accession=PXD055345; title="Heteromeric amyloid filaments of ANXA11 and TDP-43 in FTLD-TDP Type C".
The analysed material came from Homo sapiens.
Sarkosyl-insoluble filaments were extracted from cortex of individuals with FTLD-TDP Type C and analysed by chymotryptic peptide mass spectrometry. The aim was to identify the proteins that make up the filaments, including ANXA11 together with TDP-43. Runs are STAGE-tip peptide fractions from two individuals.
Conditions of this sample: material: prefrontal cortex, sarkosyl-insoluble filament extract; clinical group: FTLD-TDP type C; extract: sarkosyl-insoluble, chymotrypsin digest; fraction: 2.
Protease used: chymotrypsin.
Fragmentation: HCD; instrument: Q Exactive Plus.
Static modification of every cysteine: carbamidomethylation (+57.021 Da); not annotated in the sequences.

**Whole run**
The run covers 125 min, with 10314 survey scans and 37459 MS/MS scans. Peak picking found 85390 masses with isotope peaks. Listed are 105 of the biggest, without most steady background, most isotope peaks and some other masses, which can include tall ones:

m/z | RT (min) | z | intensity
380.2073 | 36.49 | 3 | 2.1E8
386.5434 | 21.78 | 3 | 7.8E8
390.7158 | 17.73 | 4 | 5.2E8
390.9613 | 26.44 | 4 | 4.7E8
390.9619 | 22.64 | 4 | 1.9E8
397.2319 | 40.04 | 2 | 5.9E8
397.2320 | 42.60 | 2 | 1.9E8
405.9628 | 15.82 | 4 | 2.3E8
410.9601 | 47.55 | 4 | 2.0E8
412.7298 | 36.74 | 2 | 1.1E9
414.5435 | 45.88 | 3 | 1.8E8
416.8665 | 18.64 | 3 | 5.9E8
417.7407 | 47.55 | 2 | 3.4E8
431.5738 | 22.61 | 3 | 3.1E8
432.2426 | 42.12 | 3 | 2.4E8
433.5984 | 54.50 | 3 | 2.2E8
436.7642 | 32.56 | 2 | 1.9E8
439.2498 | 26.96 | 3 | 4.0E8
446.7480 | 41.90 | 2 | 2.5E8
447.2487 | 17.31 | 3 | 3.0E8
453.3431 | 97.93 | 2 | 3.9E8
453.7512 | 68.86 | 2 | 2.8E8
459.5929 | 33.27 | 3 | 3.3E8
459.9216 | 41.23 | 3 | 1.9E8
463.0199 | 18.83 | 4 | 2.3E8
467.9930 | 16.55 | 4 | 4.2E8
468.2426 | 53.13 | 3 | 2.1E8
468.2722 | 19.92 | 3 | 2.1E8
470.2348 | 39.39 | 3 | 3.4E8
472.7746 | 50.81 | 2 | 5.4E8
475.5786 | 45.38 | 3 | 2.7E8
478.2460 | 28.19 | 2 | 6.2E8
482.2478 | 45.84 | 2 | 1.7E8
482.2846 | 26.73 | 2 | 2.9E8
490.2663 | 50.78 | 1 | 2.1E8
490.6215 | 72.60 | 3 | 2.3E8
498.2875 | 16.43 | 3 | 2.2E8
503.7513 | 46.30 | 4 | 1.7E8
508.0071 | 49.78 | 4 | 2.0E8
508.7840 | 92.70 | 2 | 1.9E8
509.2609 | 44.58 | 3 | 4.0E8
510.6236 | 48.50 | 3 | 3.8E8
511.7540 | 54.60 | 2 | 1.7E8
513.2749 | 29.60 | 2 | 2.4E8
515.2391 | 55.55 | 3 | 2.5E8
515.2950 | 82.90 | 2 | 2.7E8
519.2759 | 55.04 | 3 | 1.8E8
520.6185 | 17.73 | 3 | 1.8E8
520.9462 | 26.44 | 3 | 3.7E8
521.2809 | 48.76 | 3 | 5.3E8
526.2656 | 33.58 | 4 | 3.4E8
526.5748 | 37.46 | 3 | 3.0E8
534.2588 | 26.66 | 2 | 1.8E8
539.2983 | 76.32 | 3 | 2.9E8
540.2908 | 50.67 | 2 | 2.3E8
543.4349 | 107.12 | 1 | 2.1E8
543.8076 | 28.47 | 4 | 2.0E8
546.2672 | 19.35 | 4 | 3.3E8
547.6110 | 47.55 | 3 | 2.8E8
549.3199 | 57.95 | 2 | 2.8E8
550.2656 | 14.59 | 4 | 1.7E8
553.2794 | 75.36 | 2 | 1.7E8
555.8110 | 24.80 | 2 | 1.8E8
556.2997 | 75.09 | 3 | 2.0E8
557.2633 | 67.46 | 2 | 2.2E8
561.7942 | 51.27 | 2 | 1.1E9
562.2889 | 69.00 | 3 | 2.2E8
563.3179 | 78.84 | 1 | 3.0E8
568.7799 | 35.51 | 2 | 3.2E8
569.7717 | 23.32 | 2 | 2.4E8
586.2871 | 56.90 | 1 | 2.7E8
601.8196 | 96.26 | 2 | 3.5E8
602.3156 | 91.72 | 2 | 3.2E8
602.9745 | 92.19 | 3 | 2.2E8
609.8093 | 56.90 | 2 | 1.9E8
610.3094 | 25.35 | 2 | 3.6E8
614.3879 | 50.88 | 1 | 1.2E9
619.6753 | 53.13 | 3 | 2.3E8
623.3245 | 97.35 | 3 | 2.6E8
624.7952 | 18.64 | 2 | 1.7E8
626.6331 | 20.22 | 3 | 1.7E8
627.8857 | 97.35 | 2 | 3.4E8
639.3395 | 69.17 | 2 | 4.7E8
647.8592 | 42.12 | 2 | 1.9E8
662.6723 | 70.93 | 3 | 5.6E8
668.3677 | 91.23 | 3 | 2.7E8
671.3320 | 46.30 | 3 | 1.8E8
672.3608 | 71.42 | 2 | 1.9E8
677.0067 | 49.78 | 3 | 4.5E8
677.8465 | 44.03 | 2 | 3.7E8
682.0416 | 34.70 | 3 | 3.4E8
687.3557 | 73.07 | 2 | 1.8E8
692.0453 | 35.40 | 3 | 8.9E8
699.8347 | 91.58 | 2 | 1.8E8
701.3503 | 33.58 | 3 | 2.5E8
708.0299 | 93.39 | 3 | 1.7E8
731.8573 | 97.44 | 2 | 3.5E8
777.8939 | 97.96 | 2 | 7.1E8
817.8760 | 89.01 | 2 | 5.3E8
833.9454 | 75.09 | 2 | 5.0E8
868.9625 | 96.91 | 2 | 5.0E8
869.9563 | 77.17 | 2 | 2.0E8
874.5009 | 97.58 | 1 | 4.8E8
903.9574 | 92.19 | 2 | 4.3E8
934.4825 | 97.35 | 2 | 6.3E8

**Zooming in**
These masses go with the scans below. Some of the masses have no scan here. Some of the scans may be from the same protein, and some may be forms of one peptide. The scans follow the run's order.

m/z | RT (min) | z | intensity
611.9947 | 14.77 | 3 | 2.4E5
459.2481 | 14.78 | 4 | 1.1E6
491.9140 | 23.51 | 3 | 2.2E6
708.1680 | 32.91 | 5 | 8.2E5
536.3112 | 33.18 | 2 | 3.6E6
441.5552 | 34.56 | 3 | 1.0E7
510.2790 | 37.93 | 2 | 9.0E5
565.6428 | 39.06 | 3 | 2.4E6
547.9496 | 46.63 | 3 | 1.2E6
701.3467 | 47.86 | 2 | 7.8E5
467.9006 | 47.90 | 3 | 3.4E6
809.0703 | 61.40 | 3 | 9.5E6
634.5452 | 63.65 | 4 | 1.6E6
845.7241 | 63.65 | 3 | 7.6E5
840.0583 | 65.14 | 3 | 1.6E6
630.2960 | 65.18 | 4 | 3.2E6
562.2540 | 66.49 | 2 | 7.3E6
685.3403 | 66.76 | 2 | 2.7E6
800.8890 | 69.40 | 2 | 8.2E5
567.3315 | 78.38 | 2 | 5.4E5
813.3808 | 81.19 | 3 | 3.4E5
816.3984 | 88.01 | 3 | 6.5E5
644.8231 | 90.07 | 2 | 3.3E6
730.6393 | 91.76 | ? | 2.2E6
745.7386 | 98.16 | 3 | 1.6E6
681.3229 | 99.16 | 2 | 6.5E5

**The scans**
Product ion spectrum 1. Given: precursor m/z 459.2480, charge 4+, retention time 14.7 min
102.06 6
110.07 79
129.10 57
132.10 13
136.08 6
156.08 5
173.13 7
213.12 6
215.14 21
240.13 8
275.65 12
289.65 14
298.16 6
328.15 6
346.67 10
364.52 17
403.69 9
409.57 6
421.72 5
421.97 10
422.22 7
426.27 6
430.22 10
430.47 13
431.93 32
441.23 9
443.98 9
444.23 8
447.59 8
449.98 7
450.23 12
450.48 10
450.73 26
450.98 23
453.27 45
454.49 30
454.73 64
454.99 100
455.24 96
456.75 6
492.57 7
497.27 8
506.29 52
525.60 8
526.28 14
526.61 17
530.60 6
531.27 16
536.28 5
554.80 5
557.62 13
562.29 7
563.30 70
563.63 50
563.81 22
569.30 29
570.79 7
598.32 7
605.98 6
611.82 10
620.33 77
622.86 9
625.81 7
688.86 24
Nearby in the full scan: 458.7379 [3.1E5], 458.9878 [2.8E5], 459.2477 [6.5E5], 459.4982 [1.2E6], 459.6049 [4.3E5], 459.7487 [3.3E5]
Interpreted peaks: y(2)+ +PV at 215.14, y(9)++ at 506.29, y(11)++ +NN at 620.33, y(12)++ +H at 688.86, y(13)+++ +L at 497.27, y(14)+++ +S at 526.28, y(15)+++ +E at 569.30, b(5)++ at 298.16, y(10)-NH3++ at 554.80, y(11)-NH3++ at 611.82, b(2)-H2O+ at 240.13, b(3)-NH3+ at 328.15, b(4)-NH3+ at 441.23, b(5)-NH3++ at 289.65, b(6)-NH3++ at 346.67, b(7)-NH3++ at 403.69, precursor-NH3++++ at 454.99, immonium E at 102.06, immonium H at 110.07, precursor-NH3++++ 13C at 455.24, y(14)+++ 13C at 526.61
Putative peptide: KESLHNNPANRRTTPV
Estimated probability: 99%
Not ruled out: nothing close
Protein: Voltage-dependent calcium channel gamma-3 subunit (CACNG3, O60359)

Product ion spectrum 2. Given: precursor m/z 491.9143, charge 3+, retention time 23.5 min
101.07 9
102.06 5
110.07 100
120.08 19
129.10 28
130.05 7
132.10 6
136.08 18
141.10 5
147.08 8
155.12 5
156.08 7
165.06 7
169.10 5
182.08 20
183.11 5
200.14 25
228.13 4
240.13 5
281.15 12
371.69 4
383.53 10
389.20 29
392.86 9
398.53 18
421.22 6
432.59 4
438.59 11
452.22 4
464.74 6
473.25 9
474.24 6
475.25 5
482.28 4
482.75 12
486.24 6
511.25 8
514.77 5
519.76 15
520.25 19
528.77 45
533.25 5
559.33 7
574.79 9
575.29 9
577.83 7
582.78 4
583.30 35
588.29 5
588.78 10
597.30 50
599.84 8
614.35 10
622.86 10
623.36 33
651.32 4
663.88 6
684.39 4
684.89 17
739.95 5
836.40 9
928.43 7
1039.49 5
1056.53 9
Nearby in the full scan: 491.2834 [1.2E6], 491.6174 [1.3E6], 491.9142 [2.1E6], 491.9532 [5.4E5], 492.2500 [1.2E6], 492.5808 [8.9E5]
Interpreted peaks: y(1)+ +Y at 182.08, y(2)+ +V at 281.15, b(6)++ at 371.69, b(7)++ +V at 421.22, b(8)++ +S at 464.74, b(9)+ +Q at 1056.53, b(9)++ at 528.77, b(10)++ +H at 597.30, b(9)-H2O++ at 519.76, b(9)-NH3++ at 520.25, b(10)-H2O++ at 588.29, b(10)-NH3++ at 588.78, precursor-NH3+++ at 486.24, internal AP-CO at 141.10, internal AP at 169.10, internal VSQH at 452.22, immonium Q at 101.07, immonium E at 102.06, immonium H at 110.07, immonium Y at 136.08
Putative peptide: KCRAPEVSQHVY
Estimated probability: 99%
Not ruled out: nothing close
Protein: AP-1 complex subunit beta-1 (AP1B1, Q10567)

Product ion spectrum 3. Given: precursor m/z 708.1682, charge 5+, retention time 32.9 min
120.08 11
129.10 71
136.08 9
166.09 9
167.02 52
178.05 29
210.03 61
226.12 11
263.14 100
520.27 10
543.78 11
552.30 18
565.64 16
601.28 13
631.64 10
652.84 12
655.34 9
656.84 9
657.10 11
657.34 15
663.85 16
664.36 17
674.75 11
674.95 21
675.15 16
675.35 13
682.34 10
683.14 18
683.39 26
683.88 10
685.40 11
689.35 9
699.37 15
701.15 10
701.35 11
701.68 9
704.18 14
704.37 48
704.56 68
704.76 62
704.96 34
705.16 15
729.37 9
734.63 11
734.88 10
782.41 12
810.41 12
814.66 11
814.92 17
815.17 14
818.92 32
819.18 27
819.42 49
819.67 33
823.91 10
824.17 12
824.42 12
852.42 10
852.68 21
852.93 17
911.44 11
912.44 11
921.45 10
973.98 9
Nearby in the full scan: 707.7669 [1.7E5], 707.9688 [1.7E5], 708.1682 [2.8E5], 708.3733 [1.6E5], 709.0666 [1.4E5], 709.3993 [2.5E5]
Interpreted peaks: y(1)+ +F at 166.09, y(2)+ +P at 263.14, y(6)+ at 782.41, y(7)+ +E at 911.44, y(8)++ +K at 520.27, y(14)+++ at 565.64, b(5)+ at 601.28, b(6)+ +K at 729.37, b(11)++ at 663.85, b(2)-H2O+ at 226.12, b(11)-NH3++ at 655.34, b(16)-NH3++ at 912.44, precursor-H2O^5 at 704.18, precursor-NH3^5 at 704.37, immonium F at 120.08, immonium Y at 136.08, b(11)++ 13C at 664.36, precursor-NH3^5 13C at 704.56, precursor-NH3^5 13C2 at 704.76, precursor-NH3^5 13C3 at 704.96
Putative peptide: KDLEDKKVNQQPNTSDKKSSPQKEVKYEPF as its M+2 isotope
Estimated probability: 85%
Not ruled out: something unlisted (confidence 15%)
Protein: Ubiquitin carboxyl-terminal hydrolase 14 (USP14, P54578)

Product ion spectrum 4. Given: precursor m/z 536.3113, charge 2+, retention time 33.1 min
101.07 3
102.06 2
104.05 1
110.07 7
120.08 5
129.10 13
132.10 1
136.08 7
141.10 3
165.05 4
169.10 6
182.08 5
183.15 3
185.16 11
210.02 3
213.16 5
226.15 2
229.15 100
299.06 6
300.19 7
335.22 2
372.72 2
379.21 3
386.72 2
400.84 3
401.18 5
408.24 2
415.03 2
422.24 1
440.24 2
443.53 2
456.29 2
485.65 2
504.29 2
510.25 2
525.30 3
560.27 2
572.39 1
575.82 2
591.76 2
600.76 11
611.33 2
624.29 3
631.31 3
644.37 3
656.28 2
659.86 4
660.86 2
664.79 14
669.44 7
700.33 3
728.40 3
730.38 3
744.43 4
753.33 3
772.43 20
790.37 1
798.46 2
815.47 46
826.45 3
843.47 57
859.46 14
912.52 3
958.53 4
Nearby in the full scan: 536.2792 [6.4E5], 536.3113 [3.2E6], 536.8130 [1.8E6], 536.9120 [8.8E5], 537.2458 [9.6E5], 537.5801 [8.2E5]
Interpreted peaks: y(1)+ +L at 132.10, y(2)+ +P at 229.15, y(8)+ at 859.46, y(9)+ +V at 958.53, b(2)+ +IV at 213.16, b(3)+ +S at 300.19, b(4)+ +R at 456.29, b(6)+ +ST at 644.37, b(7)+ +Q at 772.43, b(7)++ at 386.72, b(8)+ +A at 843.47, b(8)++ at 422.24, b(8)-NH3+ at 826.45, a(2)+ at 185.16, a(7)+ at 744.43, a(8)+ at 815.47, internal AP-CO at 141.10, internal AP at 169.10, immonium Q at 101.07
Putative peptide: IVSRSTQAPL
Estimated probability: 99%
Not ruled out: nothing close
Protein: Nicotinamide phosphoribosyltransferase (NAMPT, P43490)

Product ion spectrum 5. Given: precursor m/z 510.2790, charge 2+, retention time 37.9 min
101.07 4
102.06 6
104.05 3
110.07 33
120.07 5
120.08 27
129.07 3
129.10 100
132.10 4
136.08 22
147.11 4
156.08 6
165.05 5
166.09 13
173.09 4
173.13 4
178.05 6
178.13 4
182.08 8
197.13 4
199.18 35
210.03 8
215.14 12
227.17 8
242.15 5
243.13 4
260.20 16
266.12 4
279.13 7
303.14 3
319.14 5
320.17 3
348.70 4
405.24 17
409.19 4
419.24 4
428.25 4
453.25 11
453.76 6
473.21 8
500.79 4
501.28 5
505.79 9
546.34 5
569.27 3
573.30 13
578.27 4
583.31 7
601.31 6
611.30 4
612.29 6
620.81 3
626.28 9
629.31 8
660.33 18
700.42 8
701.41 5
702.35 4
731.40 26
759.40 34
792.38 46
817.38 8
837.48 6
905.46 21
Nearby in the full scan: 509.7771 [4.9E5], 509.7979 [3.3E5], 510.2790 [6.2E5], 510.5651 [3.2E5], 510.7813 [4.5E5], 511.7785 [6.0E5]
Interpreted peaks: y(1)+ +Y at 182.08, y(2)+ +H at 319.14, y(4)+ +PG at 473.21, y(5)+ +R at 629.31, y(6)+ +Y at 792.38, y(7)+ +L at 905.46, b(2)+ +LL at 227.17, b(4)+ +YR at 546.34, b(6)+ +PG at 700.42, b(7)+ +H at 837.48, b(7)++ at 419.24, y(5)-NH3+ at 612.29, a(2)+ at 199.18, immonium H at 110.07, immonium Y at 136.08
Putative peptide: LLYRPGHY as its M+1 isotope
Estimated probability: 99%
Not ruled out: nothing close
Protein: Ubiquitin thioesterase OTUB1 (OTUB1, Q96FW1)

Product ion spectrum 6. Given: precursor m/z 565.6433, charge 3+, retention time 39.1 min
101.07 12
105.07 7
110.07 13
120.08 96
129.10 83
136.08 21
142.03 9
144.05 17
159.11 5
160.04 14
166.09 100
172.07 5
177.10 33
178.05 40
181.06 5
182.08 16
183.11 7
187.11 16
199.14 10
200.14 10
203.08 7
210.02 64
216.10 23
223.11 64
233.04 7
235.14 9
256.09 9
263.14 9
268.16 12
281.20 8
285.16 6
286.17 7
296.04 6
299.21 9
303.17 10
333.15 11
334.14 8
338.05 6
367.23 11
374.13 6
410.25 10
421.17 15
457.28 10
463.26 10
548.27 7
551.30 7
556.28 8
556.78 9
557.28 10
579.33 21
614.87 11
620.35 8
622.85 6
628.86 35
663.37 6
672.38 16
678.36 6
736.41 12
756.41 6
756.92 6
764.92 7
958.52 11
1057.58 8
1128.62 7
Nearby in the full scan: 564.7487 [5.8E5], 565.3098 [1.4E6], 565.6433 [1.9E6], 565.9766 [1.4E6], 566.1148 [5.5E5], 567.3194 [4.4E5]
Interpreted peaks: y(1)+ +F at 166.09, y(2)+ +G at 223.11, b(2)+ +KA at 200.14, b(3)+ +V at 299.21, b(5)+ +SA at 457.28, b(11)++ at 579.33, b(12)++ +V at 628.86, b(13)++ +S at 672.38, b(14)++ +Q at 736.41, b(15)++ +G at 764.92, y(3)-H2O+ at 333.15, y(3)-NH3+ at 334.14, y(4)-NH3+ at 421.17, b(2)-NH3+ at 183.11, b(3)-H2O+ at 281.20, b(12)-NH3++ at 620.35, b(13)-H2O++ at 663.37, b(15)-NH3++ at 756.41, internal VS-CO at 159.11, internal VS at 187.11, internal SQ at 216.10, immonium Q at 101.07, immonium F at 120.08
Putative peptide: KAVSAKSKEDLVSQGF as its M+1 isotope
Estimated probability: 99%
Not ruled out: nothing close
Protein: Ubiquitin thioesterase OTUB1 (OTUB1, Q96FW1)

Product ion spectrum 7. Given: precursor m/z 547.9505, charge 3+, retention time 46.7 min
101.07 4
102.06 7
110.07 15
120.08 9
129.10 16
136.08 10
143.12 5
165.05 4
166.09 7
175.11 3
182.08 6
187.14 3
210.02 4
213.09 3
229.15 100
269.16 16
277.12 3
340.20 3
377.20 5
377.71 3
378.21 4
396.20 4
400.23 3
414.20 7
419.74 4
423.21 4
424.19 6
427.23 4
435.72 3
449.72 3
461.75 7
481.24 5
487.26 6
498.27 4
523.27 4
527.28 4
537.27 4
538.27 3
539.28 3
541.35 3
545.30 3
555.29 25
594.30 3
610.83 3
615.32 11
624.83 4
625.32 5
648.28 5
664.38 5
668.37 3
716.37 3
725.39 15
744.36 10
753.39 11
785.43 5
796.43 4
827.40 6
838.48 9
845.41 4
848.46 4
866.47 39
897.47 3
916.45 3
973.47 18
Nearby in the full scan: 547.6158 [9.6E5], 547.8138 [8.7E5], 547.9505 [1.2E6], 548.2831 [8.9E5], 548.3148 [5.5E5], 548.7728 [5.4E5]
Interpreted peaks: y(2)+ +HL at 269.16, y(3)+ +A at 340.20, y(4)+ +S at 427.23, y(5)+ +A at 498.27, y(6)+ +G at 555.29, y(7)+ +I at 668.37, y(8)+ +G at 725.39, y(9)+ +A at 796.43, y(10)+ +T at 897.47, b(4)+ at 400.23, b(5)+ +S at 487.26, b(6)+ +Q at 615.32, b(7)+ +E at 744.36, b(8)+ +T at 845.41, b(8)++ at 423.21, b(9)+ +A at 916.45, b(10)+ +G at 973.47, y(6)-H2O+ at 537.27, b(8)-H2O+ at 827.40, b(8)-H2O++ at 414.20, b(9)-H2O++ at 449.72, a(7)+ at 716.37, immonium Q at 101.07, immonium E at 102.06, immonium H at 110.07
Putative peptide: RGVSSQETAGIGASAHL as its M+1 isotope
Estimated probability: 99%
Not ruled out: nothing close
Protein: Nicotinamide phosphoribosyltransferase (NAMPT, P43490)

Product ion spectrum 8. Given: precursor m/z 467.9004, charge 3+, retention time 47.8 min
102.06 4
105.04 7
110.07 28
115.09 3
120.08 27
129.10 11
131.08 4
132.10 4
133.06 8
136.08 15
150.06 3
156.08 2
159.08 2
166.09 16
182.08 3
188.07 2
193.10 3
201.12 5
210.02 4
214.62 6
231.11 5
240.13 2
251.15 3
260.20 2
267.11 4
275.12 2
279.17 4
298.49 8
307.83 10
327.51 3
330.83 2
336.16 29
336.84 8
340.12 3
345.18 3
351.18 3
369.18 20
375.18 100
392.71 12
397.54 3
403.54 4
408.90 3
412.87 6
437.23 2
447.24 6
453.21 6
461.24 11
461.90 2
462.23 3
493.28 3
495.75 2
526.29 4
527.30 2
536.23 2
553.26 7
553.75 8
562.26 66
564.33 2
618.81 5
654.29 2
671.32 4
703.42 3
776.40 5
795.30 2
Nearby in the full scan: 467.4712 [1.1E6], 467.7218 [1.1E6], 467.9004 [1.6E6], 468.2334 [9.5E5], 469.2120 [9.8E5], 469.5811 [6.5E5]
Interpreted peaks: y(1)+ +F at 166.09, y(2)+ +L at 279.17, b(3)++ +RRD at 214.62, b(6)+ +GAD at 671.32, b(6)++ at 336.16, b(7)++ +I at 392.71, b(8)++ +H at 461.24, b(10)++ +SD at 562.26, b(11)++ +L at 618.81, b(6)-NH3+ at 654.29, b(9)-H2O++ at 495.75, b(10)-H2O++ at 553.26, b(10)-NH3++ at 553.75, precursor-H2O+++ at 461.90, internal IH at 251.15, internal HSD at 340.12, internal DIHS at 453.21, immonium H at 110.07, immonium F at 120.08, precursor-H2O+++ 13C at 462.23
Putative peptide: RRDGADIHSDLF
Estimated probability: 99%
Not ruled out: nothing close
Protein: DnaJ homolog subfamily A member 3, mitochondrial (DNAJA3, Q96EY1)

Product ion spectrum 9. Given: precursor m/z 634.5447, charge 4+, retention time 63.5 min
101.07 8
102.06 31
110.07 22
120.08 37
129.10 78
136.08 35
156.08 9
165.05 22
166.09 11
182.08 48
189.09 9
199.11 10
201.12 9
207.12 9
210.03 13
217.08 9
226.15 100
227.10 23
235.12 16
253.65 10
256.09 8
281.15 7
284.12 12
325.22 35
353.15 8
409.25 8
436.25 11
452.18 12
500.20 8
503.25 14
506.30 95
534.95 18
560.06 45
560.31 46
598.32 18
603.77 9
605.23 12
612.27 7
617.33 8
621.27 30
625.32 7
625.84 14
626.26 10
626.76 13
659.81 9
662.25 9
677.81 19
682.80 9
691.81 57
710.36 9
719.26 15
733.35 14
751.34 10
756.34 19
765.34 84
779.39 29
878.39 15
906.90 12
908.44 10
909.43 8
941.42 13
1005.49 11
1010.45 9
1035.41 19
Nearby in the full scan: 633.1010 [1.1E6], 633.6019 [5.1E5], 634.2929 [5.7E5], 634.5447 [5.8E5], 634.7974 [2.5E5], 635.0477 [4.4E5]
Interpreted peaks: y(1)+ +Y at 182.08, y(2)+ +V at 281.15, y(3)+ +K at 409.25, y(4)+ +P at 506.30, y(4)++ at 253.65, y(7)+ +GSE at 779.39, y(8)+ +E at 908.44, y(9)+ +P at 1005.49, y(9)++ at 503.25, b(5)+ at 605.23, b(6)+ +G at 662.25, b(10)+ at 1035.41, b(13)++ +PHI at 691.81, b(14)++ +F at 765.34, b(16)++ +PE at 878.39, b(17)++ +G at 906.90, y(5)-H2O+ at 617.33, b(9)-H2O++ at 452.18, b(12)-H2O++ at 626.26, b(13)-H2O++ at 682.80, b(14)-H2O++ at 756.34, b(18)-H2O++ at 941.42, internal SE-CO at 189.09, internal PE-CO at 199.11, internal PH-CO at 207.12, internal SE at 217.08, internal PK at 226.15, internal PE at 227.10, internal PH at 235.12, internal PEG at 284.12, internal PKV at 325.22, immonium E at 102.06, immonium H at 110.07, immonium F at 120.08, immonium Y at 136.08, b(12)-H2O++ 13C at 626.76
Putative peptide: M[Oxidation]DRGEGGTTNPHIFPEGSEPKVY as its M+1 isotope
Estimated probability: 99%
Not ruled out: nothing close
Protein: Ubiquitin thioesterase OTUB1 (OTUB1, Q96FW1)

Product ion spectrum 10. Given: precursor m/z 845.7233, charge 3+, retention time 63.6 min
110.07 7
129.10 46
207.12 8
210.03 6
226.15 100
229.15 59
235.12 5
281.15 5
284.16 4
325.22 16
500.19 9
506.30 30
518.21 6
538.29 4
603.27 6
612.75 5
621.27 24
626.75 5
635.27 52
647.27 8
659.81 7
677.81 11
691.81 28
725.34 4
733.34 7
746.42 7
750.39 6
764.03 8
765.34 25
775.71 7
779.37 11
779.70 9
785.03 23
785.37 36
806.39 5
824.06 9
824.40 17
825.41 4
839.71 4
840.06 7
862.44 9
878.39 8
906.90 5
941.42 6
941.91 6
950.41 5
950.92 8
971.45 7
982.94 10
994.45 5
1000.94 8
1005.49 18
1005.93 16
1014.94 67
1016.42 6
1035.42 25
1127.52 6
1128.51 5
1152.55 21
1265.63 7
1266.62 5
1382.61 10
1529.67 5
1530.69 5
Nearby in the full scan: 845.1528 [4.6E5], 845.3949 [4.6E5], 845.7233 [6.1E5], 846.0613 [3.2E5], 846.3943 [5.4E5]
Interpreted peaks: y(2)+ +VY at 281.15, y(4)+ +PK at 506.30, y(9)+ at 1005.49, y(10)+ +F at 1152.55, y(11)+ +I at 1265.63, y(13)++ +PH at 750.39, b(10)+ at 1035.42, b(10)++ at 518.21, b(12)++ +PH at 635.27, b(13)+ +I at 1382.61, b(13)++ at 691.81, b(14)+ +F at 1529.67, b(14)++ at 765.34, b(16)++ +PE at 878.39, b(17)++ +G at 906.90, b(18)++ +S at 950.41, b(19)++ +E at 1014.94, b(21)++ +PK at 1127.52, b(12)-NH3++ at 626.75, b(18)-H2O++ at 941.42, b(18)-NH3++ at 941.91, b(19)-H2O++ at 1005.93, precursor-CH4SO+++ at 824.06, precursor-NH3+++ at 839.71, internal PH-CO at 207.12, internal PK at 226.15, internal PH at 235.12, internal PKV at 325.22, internal PEGSE at 500.19, immonium H at 110.07, precursor-CH4SO+++ 13C at 824.40, precursor-NH3+++ 13C at 840.06, b(18)++ 13C at 950.92
Putative peptide: M[Oxidation]DRGEGGTTNPHIFPEGSEPKVY as its M+1 isotope
Estimated probability: 90%
Not ruled out: nothing close
Protein: Ubiquitin thioesterase OTUB1 (OTUB1, Q96FW1)

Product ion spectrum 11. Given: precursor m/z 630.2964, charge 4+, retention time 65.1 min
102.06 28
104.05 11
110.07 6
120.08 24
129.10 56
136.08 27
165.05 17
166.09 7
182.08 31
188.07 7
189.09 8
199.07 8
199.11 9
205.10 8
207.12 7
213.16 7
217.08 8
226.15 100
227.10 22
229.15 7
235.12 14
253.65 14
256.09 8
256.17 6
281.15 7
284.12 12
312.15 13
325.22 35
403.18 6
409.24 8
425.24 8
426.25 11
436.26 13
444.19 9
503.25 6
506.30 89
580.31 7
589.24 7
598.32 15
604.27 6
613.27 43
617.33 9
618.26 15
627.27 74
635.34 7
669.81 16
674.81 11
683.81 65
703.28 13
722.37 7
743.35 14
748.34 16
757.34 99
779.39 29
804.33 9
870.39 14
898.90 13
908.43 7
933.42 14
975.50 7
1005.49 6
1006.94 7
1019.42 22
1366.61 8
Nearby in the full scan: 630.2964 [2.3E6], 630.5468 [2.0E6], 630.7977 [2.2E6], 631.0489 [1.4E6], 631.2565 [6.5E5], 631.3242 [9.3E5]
Interpreted peaks: y(1)+ +Y at 182.08, y(2)+ +V at 281.15, y(3)+ +K at 409.24, y(4)+ +P at 506.30, y(4)++ at 253.65, y(5)+ +E at 635.34, y(6)+ +S at 722.37, y(7)+ +G at 779.39, y(8)+ +E at 908.43, y(9)+ +P at 1005.49, y(9)++ at 503.25, b(3)+ +MDR at 403.18, b(5)+ +GE at 589.24, b(7)+ +GG at 703.28, b(8)+ +T at 804.33, b(10)+ +TN at 1019.42, b(12)++ +PH at 627.27, b(13)+ +I at 1366.61, b(13)++ at 683.81, b(14)++ +F at 757.34, b(16)++ +PE at 870.39, b(17)++ +G at 898.90, b(19)++ +SE at 1006.94, y(5)-H2O+ at 617.33, b(9)-H2O++ at 444.19, b(12)-H2O++ at 618.26, b(13)-H2O++ at 674.81, b(14)-H2O++ at 748.34, b(18)-H2O++ at 933.42, internal SE-CO at 189.09, internal SE-H2O at 199.07, internal PE-CO at 199.11, internal PH-CO at 207.12, internal SE at 217.08, internal PK at 226.15, internal PE at 227.10, internal PH at 235.12, internal PEG at 284.12, internal PKV at 325.22, immonium E at 102.06, immonium M at 104.05, immonium H at 110.07, immonium F at 120.08, immonium Y at 136.08
Putative peptide: MDRGEGGTTNPHIFPEGSEPKVY
Estimated probability: 99%
Not ruled out: nothing close
Protein: Ubiquitin thioesterase OTUB1 (OTUB1, Q96FW1)

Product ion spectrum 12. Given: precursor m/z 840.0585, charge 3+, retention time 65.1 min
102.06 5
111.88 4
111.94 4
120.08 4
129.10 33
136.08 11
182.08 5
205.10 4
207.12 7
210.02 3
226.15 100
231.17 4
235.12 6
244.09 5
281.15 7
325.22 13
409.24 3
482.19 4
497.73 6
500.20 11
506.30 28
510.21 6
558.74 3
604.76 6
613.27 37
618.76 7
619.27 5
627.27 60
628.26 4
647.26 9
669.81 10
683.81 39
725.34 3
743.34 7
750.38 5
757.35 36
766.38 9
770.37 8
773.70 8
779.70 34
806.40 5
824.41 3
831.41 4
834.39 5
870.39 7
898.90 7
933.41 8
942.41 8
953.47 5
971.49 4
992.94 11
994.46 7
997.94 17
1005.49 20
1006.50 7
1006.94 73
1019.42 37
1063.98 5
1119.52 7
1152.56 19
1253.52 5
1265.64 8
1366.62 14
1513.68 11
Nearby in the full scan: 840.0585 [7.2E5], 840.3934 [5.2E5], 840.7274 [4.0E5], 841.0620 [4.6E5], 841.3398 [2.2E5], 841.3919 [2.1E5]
Same neutral mass as scan 11, in a different charge state and at about the same time. Shared peaks include that scan's b(16)++, b(17)++, b(19)++, y(1)+, y(2)+, y(3)+, y(4)+ and y(9)+.
Interpreted peaks: y(1)+ +Y at 182.08, y(2)+ +V at 281.15, y(3)+ +K at 409.24, y(4)+ +P at 506.30, y(9)+ at 1005.49, y(10)+ +F at 1152.56, y(11)+ +I at 1265.64, y(13)++ +PH at 750.38, b(10)+ at 1019.42, b(10)++ at 510.21, b(11)++ +P at 558.74, b(12)+ +H at 1253.52, b(12)++ at 627.27, b(13)+ +I at 1366.62, b(13)++ at 683.81, b(14)+ +F at 1513.68, b(14)++ at 757.35, b(16)++ +PE at 870.39, b(17)++ +G at 898.90, b(18)++ +S at 942.41, b(19)++ +E at 1006.94, b(21)++ +PK at 1119.52, b(12)-NH3++ at 618.76, b(18)-H2O++ at 933.41, b(19)-H2O++ at 997.94, internal PH-CO at 207.12, internal PK at 226.15, internal PH at 235.12, internal GEG at 244.09, internal PKV at 325.22, internal PEGSE at 500.20, immonium E at 102.06, immonium F at 120.08, immonium Y at 136.08
Putative peptide: MDRGEGGTTNPHIFPEGSEPKVY
Estimated probability: 99%
Not ruled out: nothing close
Protein: Ubiquitin thioesterase OTUB1 (OTUB1, Q96FW1)

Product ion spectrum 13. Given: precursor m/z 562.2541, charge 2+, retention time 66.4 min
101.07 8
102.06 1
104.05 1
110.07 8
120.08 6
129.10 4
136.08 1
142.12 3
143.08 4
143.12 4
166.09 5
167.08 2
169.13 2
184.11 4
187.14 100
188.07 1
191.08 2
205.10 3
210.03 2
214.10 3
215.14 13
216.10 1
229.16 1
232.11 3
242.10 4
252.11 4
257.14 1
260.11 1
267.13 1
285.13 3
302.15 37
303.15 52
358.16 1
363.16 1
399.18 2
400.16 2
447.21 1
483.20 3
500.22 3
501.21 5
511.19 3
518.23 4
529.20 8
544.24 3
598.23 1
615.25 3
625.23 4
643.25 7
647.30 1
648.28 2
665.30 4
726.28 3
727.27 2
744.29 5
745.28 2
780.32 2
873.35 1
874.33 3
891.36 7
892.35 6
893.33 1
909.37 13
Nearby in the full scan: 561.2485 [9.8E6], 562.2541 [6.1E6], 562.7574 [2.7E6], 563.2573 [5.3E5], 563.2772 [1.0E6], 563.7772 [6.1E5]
Interpreted peaks: y(1)+ +F at 166.09, y(2)+ +T at 267.13, y(4)+ +HN at 518.23, y(5)+ +F at 665.30, y(6)+ +D at 780.32, y(7)+ +E at 909.37, b(2)+ +TI at 215.14, y(3)-H2O+ at 363.16, y(4)-H2O+ at 500.22, y(4)-NH3+ at 501.21, y(5)-H2O+ at 647.30, y(5)-NH3+ at 648.28, y(7)-H2O+ at 891.36, y(7)-NH3+ at 892.35, a(2)+ at 187.14, internal NT at 216.10, internal HN at 252.11, internal FH-CO at 257.14, internal FH at 285.13, internal IED at 358.16, internal FHN at 399.18, internal DFH at 400.16, internal EDFH at 529.20, immonium E at 102.06, immonium H at 110.07, immonium F at 120.08
Putative peptide: TIEDFHNTF
Estimated probability: 98%
Not ruled out: nothing close
Protein: Ubiquitin thioesterase OTUB1 (OTUB1, Q96FW1)

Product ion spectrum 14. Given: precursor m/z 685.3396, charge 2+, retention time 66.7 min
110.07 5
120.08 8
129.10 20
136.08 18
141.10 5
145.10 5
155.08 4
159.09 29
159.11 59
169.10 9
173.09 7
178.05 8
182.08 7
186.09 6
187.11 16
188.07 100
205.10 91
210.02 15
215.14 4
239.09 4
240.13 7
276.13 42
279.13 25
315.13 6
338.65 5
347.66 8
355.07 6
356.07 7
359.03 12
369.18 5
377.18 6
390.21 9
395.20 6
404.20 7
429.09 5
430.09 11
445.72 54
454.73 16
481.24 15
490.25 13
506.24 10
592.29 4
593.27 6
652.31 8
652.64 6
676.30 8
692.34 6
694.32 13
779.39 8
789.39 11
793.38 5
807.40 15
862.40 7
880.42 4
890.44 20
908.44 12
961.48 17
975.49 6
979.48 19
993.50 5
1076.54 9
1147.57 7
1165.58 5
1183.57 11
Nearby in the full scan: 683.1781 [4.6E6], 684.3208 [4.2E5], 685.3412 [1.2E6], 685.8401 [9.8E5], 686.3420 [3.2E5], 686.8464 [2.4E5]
Interpreted peaks: y(1)+ +W at 205.10, y(2)+ +A at 276.13, y(3)+ +T at 377.18, y(11)+ at 1183.57, y(11)++ at 592.29, b(2)+ +SV at 187.11, b(7)+ at 692.34, b(9)+ +ST at 880.42, b(10)+ +I at 993.50, b(12)+ +TA at 1165.58, b(2)-H2O+ at 169.10, b(9)-H2O+ at 862.40, b(10)-H2O+ at 975.49, b(11)-H2O+ at 1076.54, b(12)-H2O+ at 1147.57, a(2)+ at 159.11, internal PAA at 240.13, internal PAAE at 369.18, internal PAAEH at 506.24, internal PAAEHS at 593.27, immonium H at 110.07, immonium W at 159.09
Putative peptide: SVPAAEHSTITAW
Estimated probability: 99%
Not ruled out: nothing close
Protein: Nicotinamide phosphoribosyltransferase (NAMPT, P43490)

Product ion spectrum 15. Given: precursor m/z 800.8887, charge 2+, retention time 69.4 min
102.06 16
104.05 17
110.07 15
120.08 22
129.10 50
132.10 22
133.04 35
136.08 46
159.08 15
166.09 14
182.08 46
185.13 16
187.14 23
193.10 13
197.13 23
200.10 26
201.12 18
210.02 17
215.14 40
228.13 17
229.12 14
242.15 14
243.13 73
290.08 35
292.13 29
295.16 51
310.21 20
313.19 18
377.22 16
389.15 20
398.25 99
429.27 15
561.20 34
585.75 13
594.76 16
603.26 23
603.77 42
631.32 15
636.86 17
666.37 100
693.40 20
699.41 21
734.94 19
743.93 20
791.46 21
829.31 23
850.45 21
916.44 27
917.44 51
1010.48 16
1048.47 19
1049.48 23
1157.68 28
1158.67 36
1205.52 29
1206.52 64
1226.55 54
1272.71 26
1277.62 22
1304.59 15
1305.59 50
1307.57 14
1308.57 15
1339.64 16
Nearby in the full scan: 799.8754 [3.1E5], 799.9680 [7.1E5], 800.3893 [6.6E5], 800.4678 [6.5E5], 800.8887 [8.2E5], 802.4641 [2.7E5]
Interpreted peaks: y(1)+ +L at 132.10, y(9)+ at 1048.47, b(3)+ +RIQ at 398.25, b(6)+ +PGN at 666.37, b(8)+ +PS at 850.45, b(9)+ +C at 1010.48, b(11)+ +TD at 1226.55, b(12)+ +L at 1339.64, y(2)-H2O+ at 243.13, internal PSCTD at 561.20, immonium E at 102.06, immonium C(cam) at 133.04, y(9)+ 13C at 1049.48
Putative peptide: RIQPGNPSCTDLEL as its M+1 isotope
Estimated probability: 90%
Not ruled out: nothing close
Protein: AP-1 complex subunit beta-1 (AP1B1, Q10567)

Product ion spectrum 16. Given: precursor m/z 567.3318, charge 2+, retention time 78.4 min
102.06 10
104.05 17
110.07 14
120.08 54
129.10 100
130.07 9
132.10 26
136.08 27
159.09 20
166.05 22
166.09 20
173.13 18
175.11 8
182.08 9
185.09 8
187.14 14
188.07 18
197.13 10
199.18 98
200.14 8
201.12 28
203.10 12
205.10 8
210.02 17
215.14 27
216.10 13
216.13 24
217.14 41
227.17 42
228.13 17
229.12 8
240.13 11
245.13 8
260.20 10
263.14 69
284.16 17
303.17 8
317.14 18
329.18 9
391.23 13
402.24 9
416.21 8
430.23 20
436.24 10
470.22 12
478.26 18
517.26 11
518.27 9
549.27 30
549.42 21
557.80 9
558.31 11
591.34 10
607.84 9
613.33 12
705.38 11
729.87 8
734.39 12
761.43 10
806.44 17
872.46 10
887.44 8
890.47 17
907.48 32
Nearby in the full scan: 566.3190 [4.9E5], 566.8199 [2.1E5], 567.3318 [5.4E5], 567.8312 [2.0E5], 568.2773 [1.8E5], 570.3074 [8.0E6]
Interpreted peaks: y(1)+ +F at 166.09, y(2)+ +P at 263.14, y(3)+ +K at 391.23, y(4)+ +S at 478.26, y(5)+ +L at 591.34, y(6)+ +N at 705.38, y(7)+ +T at 806.44, y(8)+ +T at 907.48, b(2)+ +IL at 227.17, a(2)+ at 199.18, internal TTN at 317.14, internal TNL at 329.18, internal TNLS at 416.21, internal LTTN at 430.23, immonium F at 120.08
Putative peptide: ILTTNLSKPF
Estimated probability: 99%
Not ruled out: nothing close
Protein: Rho guanine nucleotide exchange factor 6 (ARHGEF6, Q15052)

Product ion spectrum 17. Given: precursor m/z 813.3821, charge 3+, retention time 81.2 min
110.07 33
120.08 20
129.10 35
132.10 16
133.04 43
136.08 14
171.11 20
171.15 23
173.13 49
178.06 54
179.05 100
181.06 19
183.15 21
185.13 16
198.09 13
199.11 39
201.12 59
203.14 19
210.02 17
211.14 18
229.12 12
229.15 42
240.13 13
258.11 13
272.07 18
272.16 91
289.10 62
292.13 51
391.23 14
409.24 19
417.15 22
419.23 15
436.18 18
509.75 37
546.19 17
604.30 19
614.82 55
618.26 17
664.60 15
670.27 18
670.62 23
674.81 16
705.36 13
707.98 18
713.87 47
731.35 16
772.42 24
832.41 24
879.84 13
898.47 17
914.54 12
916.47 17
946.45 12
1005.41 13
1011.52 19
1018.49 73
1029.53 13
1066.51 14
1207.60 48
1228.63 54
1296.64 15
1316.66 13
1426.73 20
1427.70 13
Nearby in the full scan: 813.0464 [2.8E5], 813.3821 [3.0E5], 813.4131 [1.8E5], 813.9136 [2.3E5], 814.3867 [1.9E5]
Interpreted peaks: y(1)+ +L at 132.10, y(2)+ +A at 203.14, y(14)++ at 832.41, b(2)+ +CQ at 289.10, b(3)+ +Q at 417.15, b(4)+ +E at 546.19, b(14)++ at 879.84, y(2)-H2O+ at 185.13, y(18)-NH3++ at 1066.51, b(2)-NH3+ at 272.07, a(1)+ at 133.04, immonium H at 110.07
Putative peptide: CQQEVEPMCKESDHIHIIAL as its M+1 isotope
Estimated probability: 90%
Not ruled out: nothing close
Protein: Ubiquitin thioesterase OTUB1 (OTUB1, Q96FW1)

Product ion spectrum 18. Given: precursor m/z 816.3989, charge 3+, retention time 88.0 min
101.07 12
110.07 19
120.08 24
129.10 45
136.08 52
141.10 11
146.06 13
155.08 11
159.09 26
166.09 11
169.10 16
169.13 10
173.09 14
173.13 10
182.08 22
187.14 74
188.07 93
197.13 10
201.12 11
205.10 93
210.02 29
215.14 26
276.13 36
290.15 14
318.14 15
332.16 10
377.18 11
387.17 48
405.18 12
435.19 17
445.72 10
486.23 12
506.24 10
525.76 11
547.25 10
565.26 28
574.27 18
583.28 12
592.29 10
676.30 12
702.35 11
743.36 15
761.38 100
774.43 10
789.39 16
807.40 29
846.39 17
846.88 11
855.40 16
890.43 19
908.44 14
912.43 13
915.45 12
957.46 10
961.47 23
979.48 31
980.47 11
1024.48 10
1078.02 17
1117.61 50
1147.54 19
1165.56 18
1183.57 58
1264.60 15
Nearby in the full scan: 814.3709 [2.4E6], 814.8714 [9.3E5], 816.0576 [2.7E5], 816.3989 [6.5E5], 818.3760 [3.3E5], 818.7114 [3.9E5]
Relative to scan 14, this peptide measures about 1077.51 Da heavier. Shared peaks include scan 14's y(1)+, y(2)+, y(3)+, y(11)+ and y(11)++. Shifted by that mass: that scan's b(2)+ to 1264.60 (b(12)+ here).
Interpreted peaks: y(1)+ +W at 205.10, y(2)+ +A at 276.13, y(3)+ +T at 377.18, y(11)+ at 1183.57, y(11)++ at 592.29, b(5)+ at 565.26, b(7)+ +PV at 761.38, b(9)+ +PG at 915.45, b(11)+ +YS at 1165.56, b(11)++ at 583.28, b(12)+ +V at 1264.60, b(19)++ at 979.48, b(5)-H2O+ at 547.25, b(7)-H2O+ at 743.36, b(11)-H2O+ at 1147.54, b(11)-H2O++ at 574.27, b(21)-NH3++ at 1078.02, internal PA-CO at 141.10, internal PG at 155.08, internal PA at 169.10, internal PV-CO at 169.13, internal TA at 173.09, internal TI-CO at 187.14, internal PV at 197.13, internal TI at 215.14, internal PGY at 318.14, internal PGYS at 405.18, internal PAAEH at 506.24, immonium H at 110.07, immonium Y at 136.08, immonium W at 159.09
Putative peptide: YGTKDPVPGYSVPAAEHSTITAW
Estimated probability: 90%
Not ruled out: nothing close
Protein: Nicotinamide phosphoribosyltransferase (NAMPT, P43490)

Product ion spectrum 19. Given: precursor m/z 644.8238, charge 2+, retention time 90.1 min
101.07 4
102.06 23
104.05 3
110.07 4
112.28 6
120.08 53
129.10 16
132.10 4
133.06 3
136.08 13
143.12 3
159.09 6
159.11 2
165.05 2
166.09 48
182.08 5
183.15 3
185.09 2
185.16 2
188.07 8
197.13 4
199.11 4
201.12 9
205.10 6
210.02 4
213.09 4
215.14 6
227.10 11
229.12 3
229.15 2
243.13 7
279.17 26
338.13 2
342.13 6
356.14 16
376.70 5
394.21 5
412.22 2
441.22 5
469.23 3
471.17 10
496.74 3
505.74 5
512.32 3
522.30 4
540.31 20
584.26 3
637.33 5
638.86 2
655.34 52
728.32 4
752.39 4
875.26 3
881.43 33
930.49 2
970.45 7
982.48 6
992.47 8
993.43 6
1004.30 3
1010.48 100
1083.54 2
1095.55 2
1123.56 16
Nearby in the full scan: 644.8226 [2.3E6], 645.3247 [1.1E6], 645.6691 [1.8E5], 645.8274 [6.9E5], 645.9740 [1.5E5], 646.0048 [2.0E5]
Interpreted peaks: y(1)+ +F at 166.09, y(2)+ +L at 279.17, b(6)+ at 540.31, b(7)+ +D at 655.34, b(8)+ +P at 752.39, b(8)++ at 376.70, b(9)+ +E at 881.43, b(9)++ at 441.22, b(10)+ +E at 1010.48, b(10)++ at 505.74, b(11)+ +L at 1123.56, b(6)-H2O+ at 522.30, b(7)-H2O+ at 637.33, b(10)-H2O+ at 992.47, b(10)-H2O++ at 496.74, a(6)+ at 512.32, a(10)+ at 982.48, internal DP-CO at 185.09, internal PT at 199.11, internal TV at 201.12, internal DP at 213.09, internal EL-CO at 215.14, internal PE at 227.10, internal EL at 243.13, internal PEE-H2O at 338.13, internal DPE at 342.13, internal PEE at 356.14, internal PEEL at 469.23, internal DPEE at 471.17, immonium E at 102.06, immonium F at 120.08
Putative peptide: KGGPTVDPEELF
Estimated probability: 99%
Not ruled out: nothing close
Protein: DnaJ homolog subfamily A member 3, mitochondrial (DNAJA3, Q96EY1)

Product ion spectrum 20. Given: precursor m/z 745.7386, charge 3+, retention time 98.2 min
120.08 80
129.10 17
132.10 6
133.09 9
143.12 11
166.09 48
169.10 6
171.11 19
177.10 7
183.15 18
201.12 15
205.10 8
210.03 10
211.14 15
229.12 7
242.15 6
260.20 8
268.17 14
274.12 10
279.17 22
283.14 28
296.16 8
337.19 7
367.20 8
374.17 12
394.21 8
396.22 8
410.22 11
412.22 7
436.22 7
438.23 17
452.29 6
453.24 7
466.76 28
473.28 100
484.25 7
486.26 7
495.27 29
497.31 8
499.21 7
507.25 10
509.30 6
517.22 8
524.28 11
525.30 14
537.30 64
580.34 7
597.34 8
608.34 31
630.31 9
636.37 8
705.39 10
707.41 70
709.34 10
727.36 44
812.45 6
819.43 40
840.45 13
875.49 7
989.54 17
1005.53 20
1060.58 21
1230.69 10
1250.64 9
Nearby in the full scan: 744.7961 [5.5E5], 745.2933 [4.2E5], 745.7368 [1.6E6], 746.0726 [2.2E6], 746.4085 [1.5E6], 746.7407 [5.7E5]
Interpreted peaks: y(1)+ +F at 166.09, y(2)+ +L at 279.17, y(10)+ at 1005.53, b(2)+ +VA at 171.11, b(3)+ +P at 268.17, b(6)+ +PTA at 537.30, b(7)+ +A at 608.34, b(8)+ +V at 707.41, b(10)+ +PA at 875.49, b(11)+ +N at 989.54, b(14)+ +LGA at 1230.69, a(2)+ at 143.12, internal AAV at 242.15, internal PAN at 283.14, internal PPT at 296.16, internal APPT at 367.20, internal PANL at 396.22, internal PIGSG at 412.22, internal PPTAA at 438.23, internal PANLGA at 524.28, internal PIGSGL at 525.30, immonium F at 120.08
Putative peptide: VAPPTAAVPANLGAPIGSGLSDLF
Estimated probability: 90%
Not ruled out: nothing close
Protein: AP-1 complex subunit beta-1 (AP1B1, Q10567)

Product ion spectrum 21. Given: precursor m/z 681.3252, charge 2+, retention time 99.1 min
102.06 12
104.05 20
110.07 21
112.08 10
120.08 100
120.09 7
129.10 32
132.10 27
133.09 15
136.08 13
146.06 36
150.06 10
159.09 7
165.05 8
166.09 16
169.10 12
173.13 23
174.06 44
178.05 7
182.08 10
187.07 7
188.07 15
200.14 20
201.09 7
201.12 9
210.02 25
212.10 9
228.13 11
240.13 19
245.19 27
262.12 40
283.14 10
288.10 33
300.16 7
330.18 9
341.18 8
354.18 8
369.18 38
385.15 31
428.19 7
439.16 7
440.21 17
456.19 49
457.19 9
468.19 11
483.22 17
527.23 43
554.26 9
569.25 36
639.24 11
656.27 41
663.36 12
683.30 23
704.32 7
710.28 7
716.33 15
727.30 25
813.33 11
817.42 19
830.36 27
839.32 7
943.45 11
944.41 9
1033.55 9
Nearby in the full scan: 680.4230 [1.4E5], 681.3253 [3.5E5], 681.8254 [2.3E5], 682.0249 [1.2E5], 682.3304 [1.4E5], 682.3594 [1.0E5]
Interpreted peaks: y(1)+ +L at 132.10, y(2)+ +I at 245.19, b(1)+ +[Acetyl]-M at 174.06, b(2)+ +N at 288.10, b(3)+ +P at 385.15, b(4)+ +A at 456.19, b(5)+ +A at 527.23, b(6)+ +E at 656.27, b(7)+ +A at 727.30, b(4)-NH3+ at 439.16, b(6)-NH3+ at 639.24, b(7)-NH3+ at 710.28, b(8)-NH3+ at 839.32, a(1)+ at 146.06, a(4)+ at 428.19, internal PA at 169.10, internal NI-CO at 200.14, internal AE at 201.09, internal NP at 212.10, internal NI at 228.13, internal PAA at 240.13, internal FN at 262.12, internal NPA at 283.14, internal NPAA at 354.18, internal PAAE at 369.18, internal PAAEA at 440.21, internal PAAEAE at 569.25, immonium E at 102.06, immonium M at 104.05, immonium F at 120.08
Putative peptide: [Acetyl]-MNPAAEAEFNIL
Estimated probability: 99%
Not ruled out: nothing close
Protein: Nicotinamide phosphoribosyltransferase (NAMPT, P43490)

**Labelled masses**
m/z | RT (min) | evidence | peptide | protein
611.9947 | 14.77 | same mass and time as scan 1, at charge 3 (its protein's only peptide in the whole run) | KESLHNNPANRRTTPV | CACNG3 (rests on one peptide)
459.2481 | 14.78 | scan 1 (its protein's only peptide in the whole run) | KESLHNNPANRRTTPV | CACNG3 (rests on one peptide)
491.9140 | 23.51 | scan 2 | KCRAPEVSQHVY | AP1B1
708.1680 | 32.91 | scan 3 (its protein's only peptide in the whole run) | KDLEDKKVNQQPNTSDKKSSPQKEVKYEPF as its M+2 isotope | USP14 (rests on one peptide)
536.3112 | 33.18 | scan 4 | IVSRSTQAPL | NAMPT
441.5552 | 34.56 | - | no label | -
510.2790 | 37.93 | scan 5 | LLYRPGHY as its M+1 isotope | OTUB1
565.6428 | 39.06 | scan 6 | KAVSAKSKEDLVSQGF as its M+1 isotope | OTUB1
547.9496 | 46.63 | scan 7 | RGVSSQETAGIGASAHL as its M+1 isotope | NAMPT
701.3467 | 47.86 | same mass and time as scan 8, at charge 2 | RRDGADIHSDLF | DNAJA3
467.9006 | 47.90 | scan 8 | RRDGADIHSDLF | DNAJA3
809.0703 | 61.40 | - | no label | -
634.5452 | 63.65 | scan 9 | M[Oxidation]DRGEGGTTNPHIFPEGSEPKVY as its M+1 isotope | OTUB1
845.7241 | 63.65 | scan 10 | M[Oxidation]DRGEGGTTNPHIFPEGSEPKVY as its M+1 isotope | OTUB1
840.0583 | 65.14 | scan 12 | MDRGEGGTTNPHIFPEGSEPKVY | OTUB1
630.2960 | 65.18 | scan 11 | MDRGEGGTTNPHIFPEGSEPKVY | OTUB1
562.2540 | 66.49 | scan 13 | TIEDFHNTF | OTUB1
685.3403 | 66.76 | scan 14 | SVPAAEHSTITAW | NAMPT
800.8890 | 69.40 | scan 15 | RIQPGNPSCTDLEL as its M+1 isotope | AP1B1
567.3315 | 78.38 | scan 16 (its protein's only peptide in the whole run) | ILTTNLSKPF | ARHGEF6 (rests on one peptide)
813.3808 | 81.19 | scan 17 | CQQEVEPMCKESDHIHIIAL as its M+1 isotope | OTUB1
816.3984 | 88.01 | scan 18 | YGTKDPVPGYSVPAAEHSTITAW | NAMPT
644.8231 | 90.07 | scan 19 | KGGPTVDPEELF | DNAJA3
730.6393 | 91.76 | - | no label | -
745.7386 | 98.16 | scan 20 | VAPPTAAVPANLGAPIGSGLSDLF | AP1B1
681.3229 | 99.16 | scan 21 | [Acetyl]-MNPAAEAEFNIL | NAMPT

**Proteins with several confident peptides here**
- Scans 2, 15 and 20: 3 peptides of AP-1 complex subunit beta-1 (AP1B1, Q10567). These scans cover residues 680-703, 913-926 and 929-940 of its 949 residues.
- Scans 4, 7, 14, 18 and 21: 5 peptides of Nicotinamide phosphoribosyltransferase (NAMPT, P43490). These scans cover residues 1-12, 196-212, 231-253 and 299-308 of its 491 residues.
- Scans 5, 6, 9, 10, 11, 12, 13 and 17: 5 peptides of Ubiquitin thioesterase OTUB1 (OTUB1, Q96FW1). These scans cover residues 115-130, 134-142, 204-223 and 236-266 of its 271 residues.
- Scans 8 and 19: 2 peptides of DnaJ homolog subfamily A member 3, mitochondrial (DNAJA3, Q96EY1). These scans cover residues 175-186 and 340-351 of its 480 residues.